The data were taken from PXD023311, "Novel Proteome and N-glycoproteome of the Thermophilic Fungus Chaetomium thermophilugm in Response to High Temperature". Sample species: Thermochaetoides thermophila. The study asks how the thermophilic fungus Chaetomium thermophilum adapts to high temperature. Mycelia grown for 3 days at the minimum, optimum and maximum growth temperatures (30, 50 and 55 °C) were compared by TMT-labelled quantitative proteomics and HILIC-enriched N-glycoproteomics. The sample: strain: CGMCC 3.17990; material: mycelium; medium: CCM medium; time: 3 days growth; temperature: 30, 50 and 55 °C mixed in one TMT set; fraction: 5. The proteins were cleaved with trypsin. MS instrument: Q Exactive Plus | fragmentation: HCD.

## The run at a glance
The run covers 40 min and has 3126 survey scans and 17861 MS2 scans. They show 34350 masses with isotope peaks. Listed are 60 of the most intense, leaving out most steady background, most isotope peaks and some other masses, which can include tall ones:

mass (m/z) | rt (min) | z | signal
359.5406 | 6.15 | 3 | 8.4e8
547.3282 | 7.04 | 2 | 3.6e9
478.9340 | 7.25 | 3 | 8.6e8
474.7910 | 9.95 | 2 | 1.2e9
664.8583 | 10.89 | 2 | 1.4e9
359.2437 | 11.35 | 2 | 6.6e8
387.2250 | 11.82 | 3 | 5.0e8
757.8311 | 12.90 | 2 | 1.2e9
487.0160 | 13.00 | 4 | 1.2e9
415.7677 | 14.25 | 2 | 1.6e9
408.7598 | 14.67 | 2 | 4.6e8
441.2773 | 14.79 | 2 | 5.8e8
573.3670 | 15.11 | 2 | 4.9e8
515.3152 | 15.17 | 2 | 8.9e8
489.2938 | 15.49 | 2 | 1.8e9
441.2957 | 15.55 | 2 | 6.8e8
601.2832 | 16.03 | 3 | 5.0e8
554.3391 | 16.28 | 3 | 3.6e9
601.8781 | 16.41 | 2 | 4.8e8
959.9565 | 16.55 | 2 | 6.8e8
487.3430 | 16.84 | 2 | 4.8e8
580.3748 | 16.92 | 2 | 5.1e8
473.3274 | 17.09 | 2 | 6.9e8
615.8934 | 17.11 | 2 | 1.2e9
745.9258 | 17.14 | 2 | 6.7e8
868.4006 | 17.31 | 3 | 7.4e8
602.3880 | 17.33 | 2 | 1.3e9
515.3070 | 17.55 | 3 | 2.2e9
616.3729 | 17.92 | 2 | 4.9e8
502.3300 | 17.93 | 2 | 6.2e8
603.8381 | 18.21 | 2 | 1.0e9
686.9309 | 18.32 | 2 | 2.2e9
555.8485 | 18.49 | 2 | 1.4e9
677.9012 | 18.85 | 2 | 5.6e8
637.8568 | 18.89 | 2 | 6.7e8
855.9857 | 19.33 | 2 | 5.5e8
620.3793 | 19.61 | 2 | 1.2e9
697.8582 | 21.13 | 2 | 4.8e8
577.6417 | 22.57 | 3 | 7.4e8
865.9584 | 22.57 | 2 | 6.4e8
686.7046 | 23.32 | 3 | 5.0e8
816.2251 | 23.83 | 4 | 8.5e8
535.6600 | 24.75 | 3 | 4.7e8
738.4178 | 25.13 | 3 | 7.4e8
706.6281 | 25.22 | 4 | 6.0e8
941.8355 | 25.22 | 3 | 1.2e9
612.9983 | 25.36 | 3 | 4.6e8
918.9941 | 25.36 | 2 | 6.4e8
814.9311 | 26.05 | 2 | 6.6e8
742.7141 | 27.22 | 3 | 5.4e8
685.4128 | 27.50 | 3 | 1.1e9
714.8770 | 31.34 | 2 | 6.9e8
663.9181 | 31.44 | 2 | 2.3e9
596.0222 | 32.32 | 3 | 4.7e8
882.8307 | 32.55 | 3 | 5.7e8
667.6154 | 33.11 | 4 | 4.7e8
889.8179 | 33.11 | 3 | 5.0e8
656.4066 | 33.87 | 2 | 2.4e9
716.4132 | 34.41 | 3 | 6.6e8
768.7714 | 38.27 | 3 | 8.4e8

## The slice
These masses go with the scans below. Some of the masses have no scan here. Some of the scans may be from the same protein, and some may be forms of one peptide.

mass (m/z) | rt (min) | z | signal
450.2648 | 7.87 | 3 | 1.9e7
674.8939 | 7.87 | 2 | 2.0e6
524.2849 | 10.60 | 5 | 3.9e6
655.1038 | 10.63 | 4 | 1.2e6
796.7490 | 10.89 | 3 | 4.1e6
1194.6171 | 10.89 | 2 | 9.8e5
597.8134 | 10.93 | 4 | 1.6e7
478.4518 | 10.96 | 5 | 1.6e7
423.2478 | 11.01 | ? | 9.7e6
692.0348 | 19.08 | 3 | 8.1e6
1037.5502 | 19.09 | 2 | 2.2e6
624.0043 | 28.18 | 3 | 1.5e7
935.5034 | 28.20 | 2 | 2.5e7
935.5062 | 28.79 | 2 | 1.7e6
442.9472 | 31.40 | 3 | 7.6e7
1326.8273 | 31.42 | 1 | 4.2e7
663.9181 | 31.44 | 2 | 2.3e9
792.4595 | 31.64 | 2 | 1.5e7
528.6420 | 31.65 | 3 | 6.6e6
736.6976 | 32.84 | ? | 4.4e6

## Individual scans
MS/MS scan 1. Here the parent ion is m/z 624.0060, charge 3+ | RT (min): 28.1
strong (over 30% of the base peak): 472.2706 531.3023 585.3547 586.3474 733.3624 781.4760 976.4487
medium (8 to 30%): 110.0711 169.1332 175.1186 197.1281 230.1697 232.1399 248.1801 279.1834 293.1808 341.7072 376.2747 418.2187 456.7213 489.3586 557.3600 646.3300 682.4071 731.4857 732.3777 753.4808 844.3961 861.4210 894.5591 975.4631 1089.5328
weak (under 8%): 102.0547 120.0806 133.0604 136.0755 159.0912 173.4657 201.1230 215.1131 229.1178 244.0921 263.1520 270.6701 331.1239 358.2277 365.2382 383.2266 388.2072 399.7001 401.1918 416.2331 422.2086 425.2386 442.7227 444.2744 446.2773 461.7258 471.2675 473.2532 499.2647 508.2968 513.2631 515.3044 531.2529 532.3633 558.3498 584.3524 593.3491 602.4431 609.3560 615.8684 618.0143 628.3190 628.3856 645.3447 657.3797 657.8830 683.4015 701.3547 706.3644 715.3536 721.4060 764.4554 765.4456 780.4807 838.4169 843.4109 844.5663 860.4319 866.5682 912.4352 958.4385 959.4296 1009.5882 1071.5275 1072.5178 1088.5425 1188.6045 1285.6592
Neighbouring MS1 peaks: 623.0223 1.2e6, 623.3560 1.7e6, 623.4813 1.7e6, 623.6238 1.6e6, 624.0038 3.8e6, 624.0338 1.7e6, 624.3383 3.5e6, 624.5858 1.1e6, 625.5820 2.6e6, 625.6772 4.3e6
Proposed peptides:
* (+229.16)-QNLPVIDQSN(+0.98)LWGR (prob. 0.98)
Identified fragments:
Imm-W 159.0912
PV-CO internal 169.1332
y1 175.1186
PV internal 197.1281
ID-CO internal 201.1230
y2-NH3 215.1131
ID internal 229.1178
tag ion 230.1697
y2 232.1399
DQ internal 244.0921
DQS internal 331.1239
b1 358.2277
y3-NH3 401.1918
y3 418.2187
y7-H2O 2+ 422.2086
PVID internal 425.2386
a2 444.2744
b2 472.2706
y4 531.3023
a3 557.3600
b3 585.3547
y5 646.3300
b4 682.4071
y6-H2O 715.3536
y6 733.3624
a5 753.4808
b5-NH3 764.4554
b5 781.4760
y7-H2O 843.4109
y7-NH3 844.3961
y7 861.4210
a6 866.5682
b6 894.5591
y8-H2O 958.4385
y8 976.4487
b7 1009.5882
y9-H2O 1071.5275
y9 1089.5328
y10 1188.6045
y11 1285.6592

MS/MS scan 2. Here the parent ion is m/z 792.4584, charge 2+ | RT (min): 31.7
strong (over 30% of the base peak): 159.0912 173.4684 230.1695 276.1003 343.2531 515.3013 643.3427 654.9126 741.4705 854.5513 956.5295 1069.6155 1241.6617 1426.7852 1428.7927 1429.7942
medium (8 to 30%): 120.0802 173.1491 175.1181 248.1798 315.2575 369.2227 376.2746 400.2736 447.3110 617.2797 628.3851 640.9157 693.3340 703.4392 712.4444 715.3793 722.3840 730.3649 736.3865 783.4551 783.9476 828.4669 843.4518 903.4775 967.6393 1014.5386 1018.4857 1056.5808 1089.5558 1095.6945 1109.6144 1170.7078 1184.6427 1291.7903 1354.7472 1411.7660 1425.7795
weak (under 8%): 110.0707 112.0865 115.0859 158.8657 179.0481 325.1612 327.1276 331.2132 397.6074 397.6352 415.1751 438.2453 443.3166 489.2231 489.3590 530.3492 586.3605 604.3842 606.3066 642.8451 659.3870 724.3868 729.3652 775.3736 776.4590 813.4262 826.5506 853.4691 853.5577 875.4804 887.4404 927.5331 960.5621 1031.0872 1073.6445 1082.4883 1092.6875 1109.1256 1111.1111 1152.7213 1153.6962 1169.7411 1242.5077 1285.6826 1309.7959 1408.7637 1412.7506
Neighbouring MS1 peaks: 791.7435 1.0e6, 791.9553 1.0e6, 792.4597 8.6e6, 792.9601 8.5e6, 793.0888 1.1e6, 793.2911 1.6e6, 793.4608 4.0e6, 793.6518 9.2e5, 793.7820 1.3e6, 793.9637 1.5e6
Proposed peptides:
* (+229.16)-LGDILILQGRPC(+57.02) (prob. 0.99)
Identified fragments:
Imm-R-NH3 112.0865
y1 179.0481
tag ion 230.1695
y2 276.1003
a1 315.2575
b1 343.2531
b2 400.2736
y3-NH3 415.1751
y4 489.2231
b3 515.3013
y5 617.2797
b4 628.3851
b10 2+ 654.9126
b11 2+ 703.4392
y6 730.3649
b5 741.4705
precursor-H2O 2+ 783.4551
precursor-NH3 2+ 783.9476
y7 843.4518
b6 854.5513
y8 956.5295
b7 967.6393
y9 1069.6155
b8 1095.6945
b9 1152.7213
y10 1184.6427
y11 1241.6617
b10-NH3 1291.7903

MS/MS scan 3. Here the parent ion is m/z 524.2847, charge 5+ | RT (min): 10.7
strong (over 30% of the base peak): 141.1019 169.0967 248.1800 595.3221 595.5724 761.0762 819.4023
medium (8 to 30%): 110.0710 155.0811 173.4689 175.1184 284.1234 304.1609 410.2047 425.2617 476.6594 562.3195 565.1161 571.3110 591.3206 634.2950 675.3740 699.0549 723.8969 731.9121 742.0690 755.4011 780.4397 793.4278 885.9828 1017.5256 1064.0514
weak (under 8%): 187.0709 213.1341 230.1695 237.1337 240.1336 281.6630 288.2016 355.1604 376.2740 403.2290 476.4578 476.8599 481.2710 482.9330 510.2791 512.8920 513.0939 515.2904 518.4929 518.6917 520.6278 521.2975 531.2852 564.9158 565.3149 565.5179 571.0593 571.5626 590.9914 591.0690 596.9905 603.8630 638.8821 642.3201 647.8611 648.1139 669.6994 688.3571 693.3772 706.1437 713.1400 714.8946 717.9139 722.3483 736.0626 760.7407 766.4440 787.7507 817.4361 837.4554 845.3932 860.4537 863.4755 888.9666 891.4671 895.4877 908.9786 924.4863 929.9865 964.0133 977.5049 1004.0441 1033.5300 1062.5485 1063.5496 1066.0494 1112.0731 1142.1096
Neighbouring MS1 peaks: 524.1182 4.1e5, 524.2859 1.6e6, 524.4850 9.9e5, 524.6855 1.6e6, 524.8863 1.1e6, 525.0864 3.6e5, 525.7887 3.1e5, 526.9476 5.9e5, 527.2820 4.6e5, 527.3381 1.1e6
Proposed peptides:
* (+229.16)-APAPGEAPRPPNTVTIPC(+57.02)HHIR (prob. 0.90)
Identified fragments:
Imm-H 110.0710
y1 175.1184
y3 2+ 213.1341
tag ion 230.1695
y4 2+ 281.6630
y2 288.2016
y6 2+ 410.2047
y3 425.2617
y4 562.3195
y5 722.3483
y6 819.4023
y15-H2O 2+ 888.9666
y16-H2O 2+ 924.4863
y18-H2O 2+ 1017.5256
y8 1033.5300
y19-H2O 2+ 1066.0494

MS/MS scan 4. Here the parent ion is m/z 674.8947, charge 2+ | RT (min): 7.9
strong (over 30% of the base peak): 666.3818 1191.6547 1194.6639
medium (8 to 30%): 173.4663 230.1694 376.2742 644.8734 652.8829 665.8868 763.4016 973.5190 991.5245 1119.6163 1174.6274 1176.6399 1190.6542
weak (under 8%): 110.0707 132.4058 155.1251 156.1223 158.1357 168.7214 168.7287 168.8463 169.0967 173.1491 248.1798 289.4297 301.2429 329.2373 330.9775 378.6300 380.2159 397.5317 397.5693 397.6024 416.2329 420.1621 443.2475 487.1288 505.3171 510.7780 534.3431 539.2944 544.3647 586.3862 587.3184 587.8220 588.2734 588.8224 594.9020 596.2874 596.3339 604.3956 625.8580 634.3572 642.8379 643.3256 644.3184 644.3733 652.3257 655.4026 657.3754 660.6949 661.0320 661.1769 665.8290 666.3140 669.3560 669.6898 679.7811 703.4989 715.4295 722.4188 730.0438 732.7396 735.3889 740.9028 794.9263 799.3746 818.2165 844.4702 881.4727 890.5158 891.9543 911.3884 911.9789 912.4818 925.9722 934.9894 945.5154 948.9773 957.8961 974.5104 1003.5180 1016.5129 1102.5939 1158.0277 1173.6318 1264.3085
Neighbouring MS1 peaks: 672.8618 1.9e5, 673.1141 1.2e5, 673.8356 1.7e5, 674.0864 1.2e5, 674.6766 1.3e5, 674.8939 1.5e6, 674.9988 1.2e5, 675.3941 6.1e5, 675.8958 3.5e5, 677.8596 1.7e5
Proposed peptides:
* (+229.16)-VTREEEK(+229.16) (prob. 0.90)
Identified fragments:
tag ion 230.1694
a1 301.2429
b1 329.2373
y1 376.2742
y2 505.3171
y6 2+ 510.7780
b3 586.3862
y3 634.3572
precursor-H2O 2+ 665.8868
precursor-NH3 2+ 666.3818
b4 715.4295
y4 763.4016
b5 844.4702
a6 945.5154
b6 973.5190
y6-NH3 1003.5180

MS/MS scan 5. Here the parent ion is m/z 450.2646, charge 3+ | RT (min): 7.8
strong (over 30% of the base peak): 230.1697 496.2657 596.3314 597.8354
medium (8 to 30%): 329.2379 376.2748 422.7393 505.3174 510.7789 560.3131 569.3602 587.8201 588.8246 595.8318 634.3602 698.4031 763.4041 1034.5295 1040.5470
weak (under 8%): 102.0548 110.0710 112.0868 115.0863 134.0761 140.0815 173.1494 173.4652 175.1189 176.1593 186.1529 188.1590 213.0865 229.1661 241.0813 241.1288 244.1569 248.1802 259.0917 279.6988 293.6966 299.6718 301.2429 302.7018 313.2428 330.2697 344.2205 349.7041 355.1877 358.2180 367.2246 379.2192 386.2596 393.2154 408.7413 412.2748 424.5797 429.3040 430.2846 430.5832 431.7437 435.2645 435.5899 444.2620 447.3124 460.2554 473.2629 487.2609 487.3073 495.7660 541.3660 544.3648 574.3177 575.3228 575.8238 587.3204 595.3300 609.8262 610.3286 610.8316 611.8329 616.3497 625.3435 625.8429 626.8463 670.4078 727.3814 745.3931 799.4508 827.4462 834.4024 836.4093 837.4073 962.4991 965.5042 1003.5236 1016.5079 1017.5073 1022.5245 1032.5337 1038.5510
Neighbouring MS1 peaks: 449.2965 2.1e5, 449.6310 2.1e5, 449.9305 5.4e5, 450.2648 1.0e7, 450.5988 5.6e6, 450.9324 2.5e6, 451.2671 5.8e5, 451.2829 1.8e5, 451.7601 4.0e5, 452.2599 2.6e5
The same neutral mass as scan 4, in a different charge state and at about the same time. Recurring here: scan 4's b1, y1, y2, y3, y4 and y6 2+.
Proposed peptides:
* (+229.16)-VTREEEK(+229.16) (prob. 0.99)
Identified fragments:
Imm-E 102.0548
Imm-R-NH3 112.0868
tag ion 230.1697
y2-H2O 2+ 244.1569
b3 2+ 293.6966
a1 301.2429
b1 329.2379
b4-NH3 2+ 349.7041
b4 2+ 358.2180
y1 376.2748
b2-H2O 412.2748
b5 2+ 422.7393
b2 430.2846
precursor-H2O 3+ 444.2620
y5 2+ 460.2554
b6 2+ 487.2609
y2-H2O 487.3073
y2 505.3174
y6 2+ 510.7789
b3-NH3 569.3602
y3-H2O 616.3497
y3 634.3602
b4-NH3 698.4031
y4-H2O 745.3931
y4 763.4041
b5-NH3 827.4462
y6-NH3 1003.5236

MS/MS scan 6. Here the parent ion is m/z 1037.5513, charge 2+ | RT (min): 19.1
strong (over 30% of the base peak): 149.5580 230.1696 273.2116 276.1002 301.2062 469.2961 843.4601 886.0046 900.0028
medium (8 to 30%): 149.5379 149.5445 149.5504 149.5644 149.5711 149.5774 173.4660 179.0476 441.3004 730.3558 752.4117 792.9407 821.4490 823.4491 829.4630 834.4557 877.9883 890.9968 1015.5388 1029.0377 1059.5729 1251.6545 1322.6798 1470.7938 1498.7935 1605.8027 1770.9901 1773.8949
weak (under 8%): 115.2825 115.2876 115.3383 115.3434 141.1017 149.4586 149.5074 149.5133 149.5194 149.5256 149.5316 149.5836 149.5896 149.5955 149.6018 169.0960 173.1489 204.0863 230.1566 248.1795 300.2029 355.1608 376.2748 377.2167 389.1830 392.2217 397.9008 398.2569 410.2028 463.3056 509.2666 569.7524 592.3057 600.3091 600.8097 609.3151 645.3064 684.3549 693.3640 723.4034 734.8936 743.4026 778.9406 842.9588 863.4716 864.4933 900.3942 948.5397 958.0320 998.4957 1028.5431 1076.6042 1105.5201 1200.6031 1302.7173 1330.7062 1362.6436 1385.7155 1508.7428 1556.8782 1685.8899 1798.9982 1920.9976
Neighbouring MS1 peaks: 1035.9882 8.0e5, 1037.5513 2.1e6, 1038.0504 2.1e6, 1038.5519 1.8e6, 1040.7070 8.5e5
Proposed peptides:
* (+229.16)-APAPGEAPRPPNTVTIPC(+57.02) (prob. 0.99)
Identified fragments:
PA-CO internal 141.1017
PA internal 169.0960
y1 179.0476
tag ion 230.1696
a1 273.2116
y2 276.1002
b1 301.2062
APGE internal 355.1608
y3 389.1830
b2 398.2569
PPNT internal 410.2028
a3 441.3004
b3 469.2961
PPNTV internal 509.2666
b13-NH3 2+ 734.8936
b13 2+ 743.4026
b6 752.4117
b14 2+ 792.9407
b7 823.4491
b15-H2O 2+ 834.4557
b15 2+ 843.4601
b16-H2O 2+ 890.9968
b16 2+ 900.0028
y9 998.4957
precursor-H2O 2+ 1028.5431
precursor-NH3 2+ 1029.0377
b9-NH3 1059.5729
b9 1076.6042
y11 1251.6545
y12 1322.6798
y14 1508.7428
y15 1605.8027
y17 1773.8949
b16 1798.9982

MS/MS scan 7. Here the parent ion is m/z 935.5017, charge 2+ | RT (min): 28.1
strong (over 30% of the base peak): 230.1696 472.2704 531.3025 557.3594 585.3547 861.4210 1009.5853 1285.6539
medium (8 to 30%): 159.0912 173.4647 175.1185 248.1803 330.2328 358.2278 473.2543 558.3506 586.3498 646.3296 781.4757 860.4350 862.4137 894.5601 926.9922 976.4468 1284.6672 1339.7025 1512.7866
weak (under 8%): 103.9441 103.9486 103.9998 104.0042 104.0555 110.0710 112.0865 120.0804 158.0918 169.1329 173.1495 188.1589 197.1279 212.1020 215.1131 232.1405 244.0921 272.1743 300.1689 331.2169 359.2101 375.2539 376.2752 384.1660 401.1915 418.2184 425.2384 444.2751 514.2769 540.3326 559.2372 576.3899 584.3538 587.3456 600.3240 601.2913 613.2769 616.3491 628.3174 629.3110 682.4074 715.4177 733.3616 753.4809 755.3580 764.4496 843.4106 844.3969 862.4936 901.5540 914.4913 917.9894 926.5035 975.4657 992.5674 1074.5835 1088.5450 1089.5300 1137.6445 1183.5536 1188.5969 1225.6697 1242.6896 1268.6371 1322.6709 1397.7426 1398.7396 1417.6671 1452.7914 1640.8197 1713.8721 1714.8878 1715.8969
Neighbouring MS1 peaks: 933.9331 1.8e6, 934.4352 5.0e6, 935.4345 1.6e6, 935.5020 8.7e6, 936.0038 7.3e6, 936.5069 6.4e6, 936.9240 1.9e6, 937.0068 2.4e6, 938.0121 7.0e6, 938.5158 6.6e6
Same neutral mass as scan 1, at another charge and at about the same time. Recurring here: scan 1's y4, y5, y6, y7, y8, y9, y10 and y11.
Proposed peptides:
* (+229.16)-QNLPVIDQSN(+0.98)LWGR (prob. 0.99)
Identified fragments:
Imm-R-NH3 112.0865
y1-NH3 158.0918
Imm-W 159.0912
PV-CO internal 169.1329
y1 175.1185
PV internal 197.1279
y2-NH3 215.1131
tag ion 230.1696
y2 232.1405
DQ internal 244.0921
LW-CO internal 272.1743
LW internal 300.1689
a1 330.2328
b1 358.2278
y3-NH3 401.1915
y3 418.2184
PVID internal 425.2384
a2 444.2751
b2 472.2704
y4-NH3 514.2769
y4 531.3025
a3 557.3594
b3 585.3547
y5 646.3296
b4 682.4074
y6 733.3616
a5 753.4809
b5-NH3 764.4496
b5 781.4757
y7-H2O 843.4106
y7-NH3 844.3969
y7 861.4210
b6 894.5601
precursor-H2O 2+ 926.5035
precursor-NH3 2+ 926.9922
y8 976.4468
b7-NH3 992.5674
b7 1009.5853
y9 1089.5300
b8 1137.6445
y10 1188.5969
y11 1285.6539
b10-NH3 1322.6709
b10 1339.7025
y12 1398.7396
b11 1452.7914
y13 1512.7866

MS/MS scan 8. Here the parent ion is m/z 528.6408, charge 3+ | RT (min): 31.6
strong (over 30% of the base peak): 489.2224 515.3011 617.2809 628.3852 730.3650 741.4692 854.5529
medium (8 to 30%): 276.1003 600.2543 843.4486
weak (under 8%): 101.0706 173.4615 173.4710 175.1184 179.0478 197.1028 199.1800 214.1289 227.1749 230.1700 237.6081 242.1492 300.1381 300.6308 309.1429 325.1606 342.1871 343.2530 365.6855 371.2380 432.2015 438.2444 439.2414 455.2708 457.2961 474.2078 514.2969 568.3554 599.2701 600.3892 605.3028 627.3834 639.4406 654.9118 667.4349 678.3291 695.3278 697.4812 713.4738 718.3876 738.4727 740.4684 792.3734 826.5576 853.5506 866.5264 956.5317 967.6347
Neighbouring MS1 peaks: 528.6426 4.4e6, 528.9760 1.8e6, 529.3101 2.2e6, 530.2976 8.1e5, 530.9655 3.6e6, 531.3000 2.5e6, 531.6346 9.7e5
The same neutral mass as scan 2, in a different charge state and at about the same time. Shared peaks include that scan's b10 2+, y1, y2, y4, y5, y6, y7 and y8.
Proposed peptides:
* (+229.16)-LGDILILQGRPC(+57.02) (prob. 0.99)
Identified fragments:
Imm-Q 101.0706
y1 179.0478
IL-CO internal 199.1800
GR internal 214.1289
IL internal 227.1749
tag ion 230.1700
LQ internal 242.1492
y2 276.1003
y5-NH3 2+ 300.6308
y5 2+ 309.1429
QGR internal 342.1871
b1 343.2530
y6 2+ 365.6855
y3 432.2015
QGRP internal 439.2414
LQGR internal 455.2708
y4 489.2224
b3 515.3011
y5-NH3 600.2543
a4 600.3892
y5 617.2809
b4 628.3852
b10 2+ 654.9118
a5 713.4738
y6 730.3650
b5 741.4692
a6 826.5576
y7 843.4486
b6 854.5529
y8 956.5317
b7 967.6347

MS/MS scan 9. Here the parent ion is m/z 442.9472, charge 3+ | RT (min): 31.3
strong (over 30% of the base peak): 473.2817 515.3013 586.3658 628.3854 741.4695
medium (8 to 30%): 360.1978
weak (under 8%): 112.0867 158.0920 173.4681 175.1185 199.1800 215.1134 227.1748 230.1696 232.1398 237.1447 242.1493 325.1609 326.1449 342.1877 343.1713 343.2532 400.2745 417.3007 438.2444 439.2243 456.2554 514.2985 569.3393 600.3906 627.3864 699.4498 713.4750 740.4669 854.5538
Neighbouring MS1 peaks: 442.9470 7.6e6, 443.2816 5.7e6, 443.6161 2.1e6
Compared with scan 8, the neutral mass is about 257.08 Da lighter. The peaks in common include scan 8's b1, b3, b4, b5 and b6. Shifted by that mass, divided by the ion's charge: that scan's y3 to 175.1185 (y1 here), y4 to 232.1398 (y2 here), y5 to 360.1978 (y3 here), y6 to 473.2817 (y4 here), y6 2+ to 237.1447 (y4 2+ here).
Proposed peptides:
* (+229.16)-LGDILILQGR (prob. 0.99)
Identified fragments:
Imm-R-NH3 112.0867
y1-NH3 158.0920
y1 175.1185
IL-CO internal 199.1800
y2-NH3 215.1134
IL internal 227.1748
tag ion 230.1696
y2 232.1398
y4 2+ 237.1447
LQ internal 242.1493
y3-H2O 342.1877
y3-NH3 343.1713
b1 343.2532
y3 360.1978
b2 400.2745
y4-NH3 456.2554
y4 473.2817
b3 515.3013
y5-NH3 569.3393
y5 586.3658
a4 600.3906
b4 628.3854
y6 699.4498
a5 713.4750
b5 741.4695
b6 854.5538

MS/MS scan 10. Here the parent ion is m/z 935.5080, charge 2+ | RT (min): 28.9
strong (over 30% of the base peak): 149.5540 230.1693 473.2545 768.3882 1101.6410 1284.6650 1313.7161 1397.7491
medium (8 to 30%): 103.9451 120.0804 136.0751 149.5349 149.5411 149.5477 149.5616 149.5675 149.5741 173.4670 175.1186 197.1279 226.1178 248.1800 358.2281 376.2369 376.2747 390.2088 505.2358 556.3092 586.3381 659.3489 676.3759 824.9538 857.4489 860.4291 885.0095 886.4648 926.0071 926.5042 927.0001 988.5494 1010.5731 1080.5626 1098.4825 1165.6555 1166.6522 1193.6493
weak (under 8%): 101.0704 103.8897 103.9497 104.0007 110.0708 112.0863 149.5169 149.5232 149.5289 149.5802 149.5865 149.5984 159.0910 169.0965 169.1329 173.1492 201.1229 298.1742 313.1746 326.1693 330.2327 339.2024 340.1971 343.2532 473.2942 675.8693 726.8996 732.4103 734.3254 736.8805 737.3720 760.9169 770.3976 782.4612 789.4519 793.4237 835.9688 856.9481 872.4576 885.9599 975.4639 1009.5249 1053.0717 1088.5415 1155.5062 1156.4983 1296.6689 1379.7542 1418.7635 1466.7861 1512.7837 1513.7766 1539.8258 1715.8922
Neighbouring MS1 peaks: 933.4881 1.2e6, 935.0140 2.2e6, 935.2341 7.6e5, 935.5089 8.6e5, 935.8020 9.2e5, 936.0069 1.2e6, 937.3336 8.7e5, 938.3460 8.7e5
The same precursor as scan 7. A modification may sit on another residue here, which would move the fragments between the two sites. Recurring here: scan 7's b1, y1 and y13.
Proposed peptides:
* (+229.16)-QN(+0.98)LPVIDQSNLWGR (prob. 0.90)
Identified fragments:
Imm-Q 101.0704
Imm-R-NH3 112.0863
Imm-W 159.0910
y1 175.1186
tag ion 230.1693
N(+0.98)LP internal 326.1693
a1 330.2327
b1 358.2281
b2 473.2545
b3 586.3381
b5 782.4612
y7 860.4291
precursor-H2O 2+ 926.5042
precursor-H2O 2+ 13C 927.0001
y8 975.4639
b7 1010.5731
y9 1088.5415
y11 1284.6650
y12-H2O 1379.7542
y12 1397.7491
y13 1512.7837
y13 13C 1513.7766

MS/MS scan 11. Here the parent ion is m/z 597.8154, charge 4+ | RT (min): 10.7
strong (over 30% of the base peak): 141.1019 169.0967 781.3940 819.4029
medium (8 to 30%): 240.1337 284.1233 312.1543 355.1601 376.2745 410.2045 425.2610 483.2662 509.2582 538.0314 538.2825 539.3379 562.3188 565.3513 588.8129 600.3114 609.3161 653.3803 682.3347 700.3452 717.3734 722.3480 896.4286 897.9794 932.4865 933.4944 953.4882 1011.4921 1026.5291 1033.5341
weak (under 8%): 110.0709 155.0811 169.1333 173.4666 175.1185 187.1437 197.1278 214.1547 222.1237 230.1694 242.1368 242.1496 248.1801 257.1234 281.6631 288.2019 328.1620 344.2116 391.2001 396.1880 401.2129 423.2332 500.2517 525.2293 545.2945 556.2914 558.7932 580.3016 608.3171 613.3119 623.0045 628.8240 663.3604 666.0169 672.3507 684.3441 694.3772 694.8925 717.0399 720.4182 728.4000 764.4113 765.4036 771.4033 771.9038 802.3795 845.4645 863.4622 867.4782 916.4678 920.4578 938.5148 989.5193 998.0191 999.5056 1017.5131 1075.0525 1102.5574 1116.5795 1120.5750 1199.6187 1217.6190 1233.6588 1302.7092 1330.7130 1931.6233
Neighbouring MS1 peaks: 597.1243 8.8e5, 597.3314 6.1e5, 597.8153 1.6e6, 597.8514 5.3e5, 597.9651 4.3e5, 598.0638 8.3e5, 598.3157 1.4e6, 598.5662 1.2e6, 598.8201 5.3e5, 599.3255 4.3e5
Compared with scan 3, the neutral mass is about 229.15 Da lighter. Shared peaks include scan 3's y2, y3, y4, y4 2+, y5, y6, y6 2+ and y8.
Proposed peptides:
* APAPGEAPRPPNTVTIPC(+57.02)HHIR (prob. 0.99)
Identified fragments:
Imm-H 110.0709
a2 141.1019
PG internal 155.0811
b2 169.0967
y1 175.1185
b3-H2O 222.1237
b3 240.1337
y4 2+ 281.6631
PGE internal 284.1233
y2 288.2019
APGE internal 355.1601
y6 2+ 410.2045
y3 425.2610
y19 4+ 538.0314
y19 4+ 13C 538.2825
y4-NH3 545.2945
y4 562.3188
y10-H2O 2+ 608.3171
b13 2+ 628.8240
PRPPNT internal 663.3604
y19 3+ 717.0399
y19 3+ 13C 717.3734
y5 722.3480
y13 2+ 771.4033
y13 2+ 13C 771.9038
y6-NH3 802.3795
y6 819.4029
y15 2+ 897.9794
y7 932.4865
y16 2+ 933.4944
y17 2+ 998.0191
y18 2+ 1026.5291
y8 1033.5341
y19 2+ 1075.0525
y10 1233.6588

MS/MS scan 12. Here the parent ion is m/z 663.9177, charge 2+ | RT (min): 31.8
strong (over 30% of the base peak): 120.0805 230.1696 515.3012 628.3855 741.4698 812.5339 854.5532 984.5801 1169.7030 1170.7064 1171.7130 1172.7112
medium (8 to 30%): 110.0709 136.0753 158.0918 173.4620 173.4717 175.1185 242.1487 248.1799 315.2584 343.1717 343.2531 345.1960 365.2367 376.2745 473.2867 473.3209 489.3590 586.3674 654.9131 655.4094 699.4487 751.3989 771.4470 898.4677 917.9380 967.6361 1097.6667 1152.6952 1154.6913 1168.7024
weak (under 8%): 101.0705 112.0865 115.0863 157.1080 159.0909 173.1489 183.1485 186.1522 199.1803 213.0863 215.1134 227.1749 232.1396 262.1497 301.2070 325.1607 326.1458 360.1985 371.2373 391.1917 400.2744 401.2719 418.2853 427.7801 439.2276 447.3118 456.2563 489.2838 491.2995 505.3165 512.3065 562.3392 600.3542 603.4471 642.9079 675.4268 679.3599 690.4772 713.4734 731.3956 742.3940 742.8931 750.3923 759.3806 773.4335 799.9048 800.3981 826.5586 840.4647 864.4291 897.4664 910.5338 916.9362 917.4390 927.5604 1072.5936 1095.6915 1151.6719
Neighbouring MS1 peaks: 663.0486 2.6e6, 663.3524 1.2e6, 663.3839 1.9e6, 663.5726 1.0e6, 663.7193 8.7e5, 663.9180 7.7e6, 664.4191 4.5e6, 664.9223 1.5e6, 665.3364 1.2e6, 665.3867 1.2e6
The same neutral mass as scan 9, at another charge and at about the same time. The peaks in common include scan 9's b5, b6, y1, y2, y3, y4, y5 and y6.
Proposed peptides:
* (+229.16)-LGDILILQGR (prob. 0.99)
Identified fragments:
Imm-Q 101.0705
Imm-R-NH3 112.0865
y1-H2O 157.1080
y1-NH3 158.0918
y1 175.1185
IL-CO internal 199.1803
y2-NH3 215.1134
IL internal 227.1749
tag ion 230.1696
y2 232.1396
LQ internal 242.1487
a1 315.2584
y3-NH3 343.1717
b1 343.2531
y3 360.1985
b2 400.2744
y4-NH3 456.2563
y4 473.2867
b3 515.3012
y5 586.3674
b4 628.3855
precursor-H2O 2+ 654.9131
precursor-NH3 2+ 655.4094
y6 699.4487
a5 713.4734
b5 741.4698
y7 812.5339
a6 826.5586
b6 854.5532
y8-NH3 910.5338
y8 927.5604
b7 967.6361
y9 984.5801
b8 1095.6915

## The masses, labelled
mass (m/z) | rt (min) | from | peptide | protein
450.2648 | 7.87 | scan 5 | (+229.16)-VTREEEK(+229.16) | Putative woronin body protein (G0S1L2)
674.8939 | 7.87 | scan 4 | (+229.16)-VTREEEK(+229.16) | Putative woronin body protein (G0S1L2)
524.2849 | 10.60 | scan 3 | (+229.16)-APAPGEAPRPPNTVTIPC(+57.02)HHIR | Putative woronin body protein (G0S1L2)
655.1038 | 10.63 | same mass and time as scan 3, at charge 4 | (+229.16)-APAPGEAPRPPNTVTIPC(+57.02)HHIR | Putative woronin body protein (G0S1L2)
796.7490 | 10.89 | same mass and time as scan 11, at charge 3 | APAPGEAPRPPNTVTIPC(+57.02)HHIR | Putative woronin body protein (G0S1L2)
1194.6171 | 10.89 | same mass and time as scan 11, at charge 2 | APAPGEAPRPPNTVTIPC(+57.02)HHIR | Putative woronin body protein (G0S1L2)
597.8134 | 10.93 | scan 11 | APAPGEAPRPPNTVTIPC(+57.02)HHIR | Putative woronin body protein (G0S1L2)
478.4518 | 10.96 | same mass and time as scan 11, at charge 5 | APAPGEAPRPPNTVTIPC(+57.02)HHIR | Putative woronin body protein (G0S1L2)
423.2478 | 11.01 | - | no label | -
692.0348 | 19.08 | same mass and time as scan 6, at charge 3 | (+229.16)-APAPGEAPRPPNTVTIPC(+57.02) | Putative woronin body protein (G0S1L2)
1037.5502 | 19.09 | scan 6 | (+229.16)-APAPGEAPRPPNTVTIPC(+57.02) | Putative woronin body protein (G0S1L2)
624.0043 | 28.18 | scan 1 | (+229.16)-QNLPVIDQSN(+0.98)LWGR | Putative woronin body protein (G0S1L2)
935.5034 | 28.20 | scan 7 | (+229.16)-QNLPVIDQSN(+0.98)LWGR | Putative woronin body protein (G0S1L2)
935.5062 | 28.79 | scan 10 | (+229.16)-QN(+0.98)LPVIDQSNLWGR | Putative woronin body protein (G0S1L2)
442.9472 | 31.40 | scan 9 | (+229.16)-LGDILILQGR | Putative woronin body protein (G0S1L2)
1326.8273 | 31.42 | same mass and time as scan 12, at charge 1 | (+229.16)-LGDILILQGR | Putative woronin body protein (G0S1L2)
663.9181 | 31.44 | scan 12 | (+229.16)-LGDILILQGR | Putative woronin body protein (G0S1L2)
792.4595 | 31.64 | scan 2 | (+229.16)-LGDILILQGRPC(+57.02) | Putative woronin body protein (G0S1L2)
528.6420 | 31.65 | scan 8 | (+229.16)-LGDILILQGRPC(+57.02) | Putative woronin body protein (G0S1L2)
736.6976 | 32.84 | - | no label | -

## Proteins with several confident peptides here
- Scans 1, 2, 3, 4, 5, 6, 7, 8, 9, 10, 11 and 12: 6 peptides of Putative woronin body protein (CTHT_0014000, G0S1L2, Chaetomium thermophilum). These scans cover residues 145-151, 370-403 and 478-491 of its 527 residues.